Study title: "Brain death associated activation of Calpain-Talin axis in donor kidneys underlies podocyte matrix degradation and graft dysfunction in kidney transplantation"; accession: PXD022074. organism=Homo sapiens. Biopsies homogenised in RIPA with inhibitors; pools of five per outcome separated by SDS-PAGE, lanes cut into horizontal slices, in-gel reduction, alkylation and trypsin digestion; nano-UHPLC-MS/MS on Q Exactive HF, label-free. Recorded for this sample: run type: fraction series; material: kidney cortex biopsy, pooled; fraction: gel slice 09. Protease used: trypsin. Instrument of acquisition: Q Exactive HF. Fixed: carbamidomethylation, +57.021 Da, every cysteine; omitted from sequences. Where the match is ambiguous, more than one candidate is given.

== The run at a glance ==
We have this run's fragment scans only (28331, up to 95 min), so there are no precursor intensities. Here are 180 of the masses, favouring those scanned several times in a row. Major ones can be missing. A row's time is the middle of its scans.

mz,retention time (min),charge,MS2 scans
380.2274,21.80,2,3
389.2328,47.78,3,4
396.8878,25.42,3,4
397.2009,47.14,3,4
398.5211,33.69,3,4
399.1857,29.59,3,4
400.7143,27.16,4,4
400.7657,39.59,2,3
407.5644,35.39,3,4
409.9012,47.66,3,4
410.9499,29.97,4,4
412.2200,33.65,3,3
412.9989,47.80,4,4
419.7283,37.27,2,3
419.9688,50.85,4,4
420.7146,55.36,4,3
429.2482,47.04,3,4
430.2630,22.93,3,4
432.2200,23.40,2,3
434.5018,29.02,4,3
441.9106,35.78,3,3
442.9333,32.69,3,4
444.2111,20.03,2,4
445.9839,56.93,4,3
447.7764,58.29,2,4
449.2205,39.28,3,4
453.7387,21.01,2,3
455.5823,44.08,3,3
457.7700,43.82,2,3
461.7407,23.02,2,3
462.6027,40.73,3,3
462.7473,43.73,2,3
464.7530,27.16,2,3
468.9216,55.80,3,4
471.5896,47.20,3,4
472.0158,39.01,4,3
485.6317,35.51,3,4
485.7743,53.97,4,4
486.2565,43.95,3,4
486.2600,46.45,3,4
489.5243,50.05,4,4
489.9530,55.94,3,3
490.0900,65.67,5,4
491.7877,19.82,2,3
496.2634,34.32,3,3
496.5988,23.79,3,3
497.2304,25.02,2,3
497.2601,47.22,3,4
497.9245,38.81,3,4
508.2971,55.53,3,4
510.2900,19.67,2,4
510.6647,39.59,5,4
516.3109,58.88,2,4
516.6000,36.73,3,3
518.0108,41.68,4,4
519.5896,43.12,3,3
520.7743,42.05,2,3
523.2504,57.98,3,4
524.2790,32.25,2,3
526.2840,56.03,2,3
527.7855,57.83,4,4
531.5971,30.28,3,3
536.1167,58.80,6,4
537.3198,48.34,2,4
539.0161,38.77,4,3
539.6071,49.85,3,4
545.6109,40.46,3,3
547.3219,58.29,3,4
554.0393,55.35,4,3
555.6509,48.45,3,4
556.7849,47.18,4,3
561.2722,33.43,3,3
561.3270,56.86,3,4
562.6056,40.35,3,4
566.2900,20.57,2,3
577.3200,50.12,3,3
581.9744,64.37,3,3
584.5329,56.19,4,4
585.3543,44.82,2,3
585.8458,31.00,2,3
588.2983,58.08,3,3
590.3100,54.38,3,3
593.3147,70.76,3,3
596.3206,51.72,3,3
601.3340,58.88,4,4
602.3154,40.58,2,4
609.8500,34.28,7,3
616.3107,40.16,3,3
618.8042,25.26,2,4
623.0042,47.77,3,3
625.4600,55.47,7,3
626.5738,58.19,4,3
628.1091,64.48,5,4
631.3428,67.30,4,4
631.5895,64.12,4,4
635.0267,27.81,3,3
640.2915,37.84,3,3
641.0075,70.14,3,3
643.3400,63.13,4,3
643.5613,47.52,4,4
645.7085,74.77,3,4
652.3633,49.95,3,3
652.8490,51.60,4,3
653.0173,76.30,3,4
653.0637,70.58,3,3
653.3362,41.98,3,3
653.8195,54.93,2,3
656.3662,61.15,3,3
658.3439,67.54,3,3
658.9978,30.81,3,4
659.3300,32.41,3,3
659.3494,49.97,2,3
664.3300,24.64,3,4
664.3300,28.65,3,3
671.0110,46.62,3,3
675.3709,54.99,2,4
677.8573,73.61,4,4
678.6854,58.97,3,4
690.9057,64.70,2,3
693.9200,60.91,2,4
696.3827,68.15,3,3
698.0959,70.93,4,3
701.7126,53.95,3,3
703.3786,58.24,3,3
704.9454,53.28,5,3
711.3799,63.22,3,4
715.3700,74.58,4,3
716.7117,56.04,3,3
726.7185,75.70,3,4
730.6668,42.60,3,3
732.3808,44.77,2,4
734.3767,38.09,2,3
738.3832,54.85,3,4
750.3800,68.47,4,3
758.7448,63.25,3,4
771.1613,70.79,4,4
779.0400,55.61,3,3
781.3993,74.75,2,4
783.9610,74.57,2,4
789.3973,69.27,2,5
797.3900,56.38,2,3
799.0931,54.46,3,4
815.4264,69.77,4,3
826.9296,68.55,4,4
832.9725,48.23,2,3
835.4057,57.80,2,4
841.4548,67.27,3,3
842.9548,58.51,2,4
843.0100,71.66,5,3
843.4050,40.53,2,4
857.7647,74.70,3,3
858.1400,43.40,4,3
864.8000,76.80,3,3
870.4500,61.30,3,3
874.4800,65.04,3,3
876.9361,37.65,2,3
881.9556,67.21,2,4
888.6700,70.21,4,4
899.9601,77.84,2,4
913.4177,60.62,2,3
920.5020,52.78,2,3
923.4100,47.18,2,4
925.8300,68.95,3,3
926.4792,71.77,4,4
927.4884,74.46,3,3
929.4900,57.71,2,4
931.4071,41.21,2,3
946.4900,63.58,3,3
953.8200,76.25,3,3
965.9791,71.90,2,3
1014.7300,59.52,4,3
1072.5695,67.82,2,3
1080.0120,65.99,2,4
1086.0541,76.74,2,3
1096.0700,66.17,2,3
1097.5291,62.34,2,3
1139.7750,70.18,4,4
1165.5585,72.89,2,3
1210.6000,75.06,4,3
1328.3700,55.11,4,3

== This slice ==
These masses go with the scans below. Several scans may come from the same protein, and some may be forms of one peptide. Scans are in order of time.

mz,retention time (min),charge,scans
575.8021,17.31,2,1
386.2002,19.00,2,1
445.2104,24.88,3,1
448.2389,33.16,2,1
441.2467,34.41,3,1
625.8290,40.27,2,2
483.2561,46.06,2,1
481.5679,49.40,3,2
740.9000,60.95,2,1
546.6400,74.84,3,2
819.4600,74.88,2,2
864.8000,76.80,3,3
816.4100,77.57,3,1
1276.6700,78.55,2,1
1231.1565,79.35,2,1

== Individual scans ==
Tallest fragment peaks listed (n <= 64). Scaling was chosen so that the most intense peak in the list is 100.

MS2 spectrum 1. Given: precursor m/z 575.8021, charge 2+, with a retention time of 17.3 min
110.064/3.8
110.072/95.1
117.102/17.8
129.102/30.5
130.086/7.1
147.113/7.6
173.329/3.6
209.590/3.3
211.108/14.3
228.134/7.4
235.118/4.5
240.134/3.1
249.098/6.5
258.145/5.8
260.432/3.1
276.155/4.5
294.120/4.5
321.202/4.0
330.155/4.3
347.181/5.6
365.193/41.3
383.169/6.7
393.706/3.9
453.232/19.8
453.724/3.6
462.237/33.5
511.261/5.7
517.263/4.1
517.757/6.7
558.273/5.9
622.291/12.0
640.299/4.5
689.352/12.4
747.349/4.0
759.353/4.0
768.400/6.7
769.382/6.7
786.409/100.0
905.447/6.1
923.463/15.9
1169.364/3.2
Identified fragments: {"147.11": "y1", "276.16": "y2", "689.35": "y6", "786.41": "y7", "393.71": "y7(2+)", "923.46": "y8", "228.13": "b2", "365.19": "b3", "462.24": "b4", "747.35": "b7", "129.10": "y1-H2O", "130.09": "y1-NH3", "258.15": "y2-H2O", "768.40": "y7-H2O", "769.38": "y7-NH3", "905.45": "y8-H2O", "453.23": "y8-H2O(2+)", "453.72": "y8-NH3(2+)", "517.26": "y9-H2O(2+)", "517.76": "y9-NH3(2+)", "211.11": "b2-NH3", "347.18": "b3-H2O", "558.27": "b5-H2O", "235.12": "int. HP", "383.17": "int. PNGN", "511.26": "int. PNGNK", "640.30": "int. PNGNKE", "110.07": "imm H"}
Top candidate: VQHPNGNKEK (0.99)
Source protein: Immunoglobulin heavy constant mu (IGHM, P01871)

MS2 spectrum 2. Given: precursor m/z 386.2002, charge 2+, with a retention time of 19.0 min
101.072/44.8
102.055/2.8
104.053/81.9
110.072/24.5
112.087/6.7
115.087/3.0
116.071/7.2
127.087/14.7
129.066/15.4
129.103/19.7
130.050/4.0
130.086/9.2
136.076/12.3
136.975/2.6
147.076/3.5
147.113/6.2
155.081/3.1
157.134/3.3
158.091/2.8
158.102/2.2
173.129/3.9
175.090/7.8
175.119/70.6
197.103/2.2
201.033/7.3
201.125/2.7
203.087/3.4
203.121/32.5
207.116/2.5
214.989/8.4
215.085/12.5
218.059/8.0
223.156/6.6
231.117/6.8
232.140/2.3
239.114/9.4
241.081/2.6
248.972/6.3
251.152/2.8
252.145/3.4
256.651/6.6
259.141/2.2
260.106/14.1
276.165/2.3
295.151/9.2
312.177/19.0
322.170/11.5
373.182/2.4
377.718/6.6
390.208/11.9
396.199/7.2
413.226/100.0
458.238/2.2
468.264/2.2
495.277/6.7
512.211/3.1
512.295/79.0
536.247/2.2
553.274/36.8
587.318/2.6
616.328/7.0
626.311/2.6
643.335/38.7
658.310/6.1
Identified fragments: {"175.12": "y1", "312.18": "y2", "413.23": "y3", "512.30": "y4", "256.65": "y4(2+)", "643.34": "y5", "322.17": "y5(2+)", "129.07": "b2", "260.11": "b3", "158.09": "y1-NH3", "295.15": "y2-NH3", "396.20": "y3-NH3", "626.31": "y5-NH3", "101.07": "a2", "173.13": "int. VT-CO", "175.09": "int. AM-CO", "201.13": "int. VT", "203.09": "int. AM", "203.12": "int. MV-CO", "231.12": "int. MV", "239.11": "int. TH", "104.05": "imm M", "110.07": "imm H", "112.09": "imm R-NH3"}
Top candidate: GAMVTHR (0.99)
Source protein: Long-chain-fatty-acid--CoA ligase 1 (ACSL1, P33121)

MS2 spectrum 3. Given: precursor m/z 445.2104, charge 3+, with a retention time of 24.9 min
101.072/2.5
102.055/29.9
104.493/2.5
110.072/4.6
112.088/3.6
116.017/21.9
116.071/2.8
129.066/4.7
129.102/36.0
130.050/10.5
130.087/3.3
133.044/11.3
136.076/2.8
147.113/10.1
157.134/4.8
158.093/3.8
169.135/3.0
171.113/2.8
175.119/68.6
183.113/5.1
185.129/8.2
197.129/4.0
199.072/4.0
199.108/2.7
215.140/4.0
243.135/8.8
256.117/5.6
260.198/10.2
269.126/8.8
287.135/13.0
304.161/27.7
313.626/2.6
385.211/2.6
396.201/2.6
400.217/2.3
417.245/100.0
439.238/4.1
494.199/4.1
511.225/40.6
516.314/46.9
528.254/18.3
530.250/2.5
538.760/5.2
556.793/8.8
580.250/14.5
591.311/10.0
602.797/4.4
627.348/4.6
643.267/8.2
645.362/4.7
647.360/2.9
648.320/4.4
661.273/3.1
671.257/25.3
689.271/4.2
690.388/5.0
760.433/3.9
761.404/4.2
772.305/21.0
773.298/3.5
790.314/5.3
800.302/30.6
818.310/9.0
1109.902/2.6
Identified fragments: {"175.12": "y1", "304.16": "y2", "417.25": "y3", "516.31": "y4", "645.36": "y5", "538.76": "y8(2+)", "602.80": "y9(2+)", "689.27": "b5", "818.31": "b6", "580.25": "b9(2+)", "158.09": "y1-NH3", "287.14": "y2-NH3", "400.22": "y3-NH3", "627.35": "y5-H2O", "530.25": "y8-NH3(2+)", "396.20": "b3-H2O", "511.23": "b4-H2O", "256.12": "b4-H2O(2+)", "671.26": "b5-H2O", "800.30": "b6-H2O", "102.06": "a1", "661.27": "a5", "790.31": "a6", "215.14": "int. IE-CO", "243.14": "int. IE", "101.07": "imm Q", "112.09": "imm R-NH3", "133.04": "imm C(cam)"}
Top candidate: EQRDCEVIER (0.99)
Source protein: Dynamin-1-like protein (DNM1L, O00429)

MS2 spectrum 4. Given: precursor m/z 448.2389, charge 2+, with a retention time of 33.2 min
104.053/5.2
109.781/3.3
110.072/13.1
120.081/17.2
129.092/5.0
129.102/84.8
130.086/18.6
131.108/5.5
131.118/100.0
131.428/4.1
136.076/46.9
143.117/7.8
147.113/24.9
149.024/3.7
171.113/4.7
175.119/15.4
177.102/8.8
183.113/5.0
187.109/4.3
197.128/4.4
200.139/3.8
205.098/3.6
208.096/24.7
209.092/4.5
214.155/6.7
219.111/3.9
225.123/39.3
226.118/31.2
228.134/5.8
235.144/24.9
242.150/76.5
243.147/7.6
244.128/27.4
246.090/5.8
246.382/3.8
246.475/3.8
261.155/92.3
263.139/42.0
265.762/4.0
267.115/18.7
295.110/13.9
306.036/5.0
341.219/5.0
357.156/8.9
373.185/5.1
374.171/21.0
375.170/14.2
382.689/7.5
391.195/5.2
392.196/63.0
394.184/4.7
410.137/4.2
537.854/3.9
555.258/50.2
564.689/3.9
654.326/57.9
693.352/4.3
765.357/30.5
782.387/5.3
Identified fragments: {"147.11": "y1", "261.16": "y2", "392.20": "y3", "555.26": "y4", "654.33": "y5", "782.39": "y6", "242.15": "b2", "341.22": "b3", "129.10": "y1-H2O", "130.09": "y1-NH3", "243.15": "y2-H2O", "244.13": "y2-NH3", "375.17": "y3-NH3", "765.36": "y6-NH3", "225.12": "b2-NH3", "214.16": "a2", "200.14": "int. QV-CO", "228.13": "int. QV", "235.14": "int. VY-CO", "246.09": "int. MN", "263.14": "int. VY", "267.12": "int. YM-CO", "295.11": "int. YM", "391.20": "int. QVY", "104.05": "imm M", "136.08": "imm Y"}
Top candidate: LQVYMNK (0.99)
Source protein: Armadillo repeat-containing X-linked protein 2 (ARMCX2, Q7L311)

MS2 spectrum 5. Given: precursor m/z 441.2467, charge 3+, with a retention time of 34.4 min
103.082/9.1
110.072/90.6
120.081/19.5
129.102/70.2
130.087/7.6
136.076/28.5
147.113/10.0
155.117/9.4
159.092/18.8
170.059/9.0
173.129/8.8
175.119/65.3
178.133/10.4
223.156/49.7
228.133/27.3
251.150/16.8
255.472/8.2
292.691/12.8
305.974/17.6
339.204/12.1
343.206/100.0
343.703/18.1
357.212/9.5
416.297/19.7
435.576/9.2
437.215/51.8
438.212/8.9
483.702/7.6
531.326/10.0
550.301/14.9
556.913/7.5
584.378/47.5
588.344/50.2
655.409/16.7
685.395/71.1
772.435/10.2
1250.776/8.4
Identified fragments: {"175.12": "y1", "416.30": "y3", "531.33": "y4", "588.34": "y5", "685.40": "y6", "343.21": "y6(2+)", "772.44": "y7", "251.15": "b2", "437.22": "b4", "550.30": "b5", "223.16": "a2", "435.58": "precursor-NH3(3+)", "357.21": "int. DKL", "110.07": "imm H"}
Top candidate: HIADLSPGDKLR (0.99)
Source protein: NCK-interacting protein with SH3 domain (NCKIPSD, Q9NZQ3)

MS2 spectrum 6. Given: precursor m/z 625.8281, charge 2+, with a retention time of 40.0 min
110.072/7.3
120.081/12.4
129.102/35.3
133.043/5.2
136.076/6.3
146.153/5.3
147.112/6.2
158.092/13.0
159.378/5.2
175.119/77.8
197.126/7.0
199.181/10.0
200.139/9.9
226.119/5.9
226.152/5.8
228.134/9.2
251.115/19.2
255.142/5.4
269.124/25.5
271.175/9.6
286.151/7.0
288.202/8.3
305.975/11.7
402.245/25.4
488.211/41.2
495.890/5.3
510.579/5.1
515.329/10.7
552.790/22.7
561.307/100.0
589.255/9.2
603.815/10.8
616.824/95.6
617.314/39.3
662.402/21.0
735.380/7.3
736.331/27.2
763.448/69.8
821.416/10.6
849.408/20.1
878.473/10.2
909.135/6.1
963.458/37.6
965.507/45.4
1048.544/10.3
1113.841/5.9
Identified fragments: {"175.12": "y1", "288.20": "y2", "402.25": "y3", "515.33": "y4", "662.40": "y5", "763.45": "y6", "878.47": "y7", "965.51": "y8", "561.31": "y9(2+)", "286.15": "b2", "488.21": "b4", "589.26": "b5", "736.33": "b6", "849.41": "b7", "963.46": "b8", "158.09": "y1-NH3", "271.18": "y2-NH3", "552.79": "y9-NH3(2+)", "269.12": "b2-NH3", "821.42": "a7", "616.82": "precursor-H2O(2+)", "617.31": "precursor-NH3(2+)", "200.14": "int. IN-CO", "228.13": "int. IN", "120.08": "imm F"}
Top candidate: ERSDTFINLR (0.99)
Source protein: Calpain-2 catalytic subunit (CAPN2, P17655)

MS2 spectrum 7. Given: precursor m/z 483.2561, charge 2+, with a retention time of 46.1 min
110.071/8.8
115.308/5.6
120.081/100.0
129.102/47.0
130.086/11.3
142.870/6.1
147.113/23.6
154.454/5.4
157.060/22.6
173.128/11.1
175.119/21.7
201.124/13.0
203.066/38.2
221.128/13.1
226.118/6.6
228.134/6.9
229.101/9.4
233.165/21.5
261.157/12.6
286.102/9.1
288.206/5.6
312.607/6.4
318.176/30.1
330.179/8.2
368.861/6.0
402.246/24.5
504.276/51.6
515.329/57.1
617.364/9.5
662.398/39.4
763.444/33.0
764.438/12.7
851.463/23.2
Relative to scan 6, the neutral mass is about 285.14 Da lighter. Shared peaks include scan 6's y1, y2, y3, y4, y5 and y6. Shifted by that mass: that scan's b4 to 203.07 (b2 here).
Identified fragments: {"175.12": "y1", "288.21": "y2", "402.25": "y3", "515.33": "y4", "662.40": "y5", "763.44": "y6", "203.07": "b2", "286.10": "b3-H2O", "228.13": "int. IN", "120.08": "imm F"}
Top candidate: SDTFINLR (0.99)
Source protein: Calpain-2 catalytic subunit (CAPN2, P17655)

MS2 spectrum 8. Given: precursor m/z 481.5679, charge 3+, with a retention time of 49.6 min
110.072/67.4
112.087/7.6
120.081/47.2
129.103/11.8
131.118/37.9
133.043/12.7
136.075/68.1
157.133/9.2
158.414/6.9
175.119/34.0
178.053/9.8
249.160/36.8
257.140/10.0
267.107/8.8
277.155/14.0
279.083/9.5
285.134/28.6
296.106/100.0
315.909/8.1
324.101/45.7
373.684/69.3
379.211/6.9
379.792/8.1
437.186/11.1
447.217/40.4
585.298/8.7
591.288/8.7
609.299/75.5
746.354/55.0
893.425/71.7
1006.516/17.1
Identified fragments: {"175.12": "y1", "379.21": "y3", "609.30": "y5", "746.35": "y6", "373.68": "y6(2+)", "893.43": "y7", "447.22": "y7(2+)", "1006.52": "y8", "585.30": "y9(2+)", "437.19": "b3", "591.29": "y5-H2O", "249.16": "int. YI-CO", "257.14": "int. FH-CO", "267.11": "int. HE", "277.16": "int. YI", "285.13": "int. FH", "296.11": "int. CY-CO", "324.10": "int. CY", "110.07": "imm H", "112.09": "imm R-NH3", "120.08": "imm F", "133.04": "imm C(cam)", "136.08": "imm Y"}
Top candidate: ICYIFHETFGR (0.99)
Source protein: Dynamin-1-like protein (DNM1L, O00429)

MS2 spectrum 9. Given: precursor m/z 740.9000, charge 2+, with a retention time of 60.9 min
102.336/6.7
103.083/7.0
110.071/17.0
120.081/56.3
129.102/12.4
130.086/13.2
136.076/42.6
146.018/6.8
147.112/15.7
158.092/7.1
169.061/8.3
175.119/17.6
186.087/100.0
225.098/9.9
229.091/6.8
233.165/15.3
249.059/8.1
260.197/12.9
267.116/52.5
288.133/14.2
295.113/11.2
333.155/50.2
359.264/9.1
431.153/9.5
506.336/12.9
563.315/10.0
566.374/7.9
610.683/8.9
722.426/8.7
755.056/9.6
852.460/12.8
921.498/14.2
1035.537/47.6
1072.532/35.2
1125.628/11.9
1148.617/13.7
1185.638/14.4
Identified fragments: {"147.11": "y1", "260.20": "y2", "359.26": "y3", "506.34": "y4", "921.50": "y8", "1035.54": "y9", "1148.62": "y10", "186.09": "b2", "333.16": "b3", "129.10": "y1-H2O", "130.09": "y1-NH3", "169.06": "b2-NH3", "158.09": "a2", "431.15": "int. NSND", "120.08": "imm F"}
Top candidate: ANFLNSNDVFVLK (0.90)
Source protein: Villin-1 (VIL1, P09327)

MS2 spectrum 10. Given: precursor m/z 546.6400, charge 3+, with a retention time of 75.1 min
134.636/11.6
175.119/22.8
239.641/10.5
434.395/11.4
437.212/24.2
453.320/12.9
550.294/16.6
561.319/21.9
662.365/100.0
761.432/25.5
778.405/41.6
Identified fragments: {"175.12": "y1", "561.32": "y4", "662.37": "y5", "761.43": "y6", "437.21": "b4", "550.29": "b5", "778.41": "b7"}
Top candidate: LHDAIVEVVTCLLR (0.99)
Source protein: Dynamin-1-like protein (DNM1L, O00429)

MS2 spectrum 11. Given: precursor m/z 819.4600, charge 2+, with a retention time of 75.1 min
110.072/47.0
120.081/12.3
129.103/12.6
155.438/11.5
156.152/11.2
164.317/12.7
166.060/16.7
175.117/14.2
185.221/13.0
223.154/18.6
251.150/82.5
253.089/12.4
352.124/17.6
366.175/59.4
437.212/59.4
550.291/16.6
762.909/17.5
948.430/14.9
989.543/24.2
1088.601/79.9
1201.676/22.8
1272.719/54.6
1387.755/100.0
The same neutral mass as scan 10, at another charge and at about the same time. Shared peaks include that scan's b4, b5 and y1.
Identified fragments: {"175.12": "y1", "989.54": "y8", "1088.60": "y9", "1201.68": "y10", "1272.72": "y11", "1387.76": "y12", "762.91": "y13(2+)", "251.15": "b2", "366.18": "b3", "437.21": "b4", "550.29": "b5", "223.15": "a2", "253.09": "int. HD", "110.07": "imm H"}
Top candidate: LHDAIVEVVTCLLR (0.99)
Source protein: Dynamin-1-like protein (DNM1L, O00429)

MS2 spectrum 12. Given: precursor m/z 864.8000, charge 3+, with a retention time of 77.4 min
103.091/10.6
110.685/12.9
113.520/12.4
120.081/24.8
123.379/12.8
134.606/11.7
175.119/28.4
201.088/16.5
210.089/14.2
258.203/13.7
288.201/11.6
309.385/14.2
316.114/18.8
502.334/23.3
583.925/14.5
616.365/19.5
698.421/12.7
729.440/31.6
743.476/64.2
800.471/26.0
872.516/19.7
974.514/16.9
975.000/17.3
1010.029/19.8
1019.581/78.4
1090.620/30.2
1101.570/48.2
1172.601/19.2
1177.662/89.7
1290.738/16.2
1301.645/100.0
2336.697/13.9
Identified fragments: {"175.12": "y1", "288.20": "y2", "502.33": "y4", "743.48": "y6", "872.52": "y7", "1019.58": "y8", "1090.62": "y9", "1177.66": "y10", "1290.74": "y11", "729.44": "b6", "800.47": "b7", "1101.57": "b10", "1172.60": "b11", "1301.65": "b12", "201.09": "int. AE", "316.11": "int. EDA", "120.08": "imm F"}
Top candidate: RLFAQLAGEDAEISAFELQTILR via the M+1 peak (0.99)
Source protein: Calpain-2 catalytic subunit (CAPN2, P17655)

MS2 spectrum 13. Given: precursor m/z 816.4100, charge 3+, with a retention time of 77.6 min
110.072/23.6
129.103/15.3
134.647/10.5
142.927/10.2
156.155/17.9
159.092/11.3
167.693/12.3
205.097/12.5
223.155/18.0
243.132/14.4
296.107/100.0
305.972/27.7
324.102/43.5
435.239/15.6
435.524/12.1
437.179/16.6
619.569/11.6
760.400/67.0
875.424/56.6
Identified fragments: {"435.24": "y3", "760.40": "y6", "875.42": "y7", "324.10": "b2", "437.18": "b3", "129.10": "y1-H2O", "296.11": "a2", "243.13": "int. LE", "110.07": "imm H"}
Top candidate: CYLEELLHILTDADPEVCKK via the M+1 peak (0.90)
Source protein: NCK-interacting protein with SH3 domain (NCKIPSD, Q9NZQ3)

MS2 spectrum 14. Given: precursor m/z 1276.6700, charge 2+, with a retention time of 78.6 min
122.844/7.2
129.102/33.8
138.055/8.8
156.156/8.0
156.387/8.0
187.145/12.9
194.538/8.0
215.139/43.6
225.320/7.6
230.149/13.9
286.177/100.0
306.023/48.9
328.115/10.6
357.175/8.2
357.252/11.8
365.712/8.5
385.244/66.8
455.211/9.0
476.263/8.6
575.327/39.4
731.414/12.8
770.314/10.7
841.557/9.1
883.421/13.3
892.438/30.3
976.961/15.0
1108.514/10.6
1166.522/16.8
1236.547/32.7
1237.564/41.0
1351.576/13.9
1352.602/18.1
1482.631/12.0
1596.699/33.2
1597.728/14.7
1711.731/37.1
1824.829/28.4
Identified fragments: {"476.26": "y4", "575.33": "y5", "892.44": "y8", "1108.51": "y10", "1236.55": "y12", "1351.58": "y13", "1482.63": "y14", "215.14": "b2", "286.18": "b3", "385.24": "b4", "187.15": "a2", "357.25": "a4", "230.15": "int. TK"}
Top candidate: TLAVITKLDLMDAGTDAMDVLMGR via the M+2 peak (0.90)
Source protein: Dynamin-1-like protein (DNM1L, O00429)

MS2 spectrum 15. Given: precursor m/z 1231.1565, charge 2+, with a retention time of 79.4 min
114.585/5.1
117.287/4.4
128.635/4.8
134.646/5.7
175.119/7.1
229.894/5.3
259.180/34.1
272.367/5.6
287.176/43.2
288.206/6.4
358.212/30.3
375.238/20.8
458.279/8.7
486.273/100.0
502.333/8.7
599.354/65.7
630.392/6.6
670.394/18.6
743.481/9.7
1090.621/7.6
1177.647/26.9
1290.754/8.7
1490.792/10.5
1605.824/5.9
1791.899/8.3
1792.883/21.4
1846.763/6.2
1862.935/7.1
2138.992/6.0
Identified fragments: {"175.12": "y1", "288.21": "y2", "502.33": "y4", "630.39": "y5", "743.48": "y6", "1090.62": "y9", "1177.65": "y10", "1290.75": "y11", "1490.79": "y13", "1605.82": "y14", "1791.90": "y16", "1862.94": "y17", "287.18": "b2", "358.21": "b3", "486.27": "b4", "599.35": "b5", "670.39": "b6", "259.18": "a2", "458.28": "a4"}
Top candidate: (+26)-LFAQLAGEDAEISAFELQTILR (0.90)
Source protein: Calpain-2 catalytic subunit (CAPN2, P17655)

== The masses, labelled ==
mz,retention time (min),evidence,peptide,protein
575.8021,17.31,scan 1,VQHPNGNKEK,IGHM
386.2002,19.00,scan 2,GAMVTHR,ACSL1
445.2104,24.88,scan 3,EQRDCEVIER,DNM1L
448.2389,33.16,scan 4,LQVYMNK,ARMCX2
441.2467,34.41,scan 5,HIADLSPGDKLR,NCKIPSD
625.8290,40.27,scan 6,ERSDTFINLR,CAPN2
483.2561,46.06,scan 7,SDTFINLR,CAPN2
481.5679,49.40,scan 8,ICYIFHETFGR,DNM1L
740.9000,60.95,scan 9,ANFLNSNDVFVLK,VIL1
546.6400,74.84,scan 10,LHDAIVEVVTCLLR,DNM1L
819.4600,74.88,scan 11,LHDAIVEVVTCLLR,DNM1L
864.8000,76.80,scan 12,RLFAQLAGEDAEISAFELQTILR via the M+1 peak,CAPN2
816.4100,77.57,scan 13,CYLEELLHILTDADPEVCKK via the M+1 peak,NCKIPSD
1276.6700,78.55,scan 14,TLAVITKLDLMDAGTDAMDVLMGR via the M+2 peak,DNM1L
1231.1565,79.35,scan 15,(+26)-LFAQLAGEDAEISAFELQTILR,CAPN2

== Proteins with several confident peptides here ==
- Scans 3, 8, 10, 11 and 14: 4 peptides of Dynamin-1-like protein (DNM1L, O00429). These scans cover residues 210-233, 366-376, 460-473 and 640-649 of its 736 residues.
- Scans 5 and 13: 2 peptides of NCK-interacting protein with SH3 domain (NCKIPSD, Q9NZQ3). These scans cover residues 412-431 and 646-657 of its 722 residues.
- Scans 6, 7, 12 and 15: 4 peptides of Calpain-2 catalytic subunit (CAPN2, P17655). These scans cover residues 460-469 and 536-558 of its 700 residues.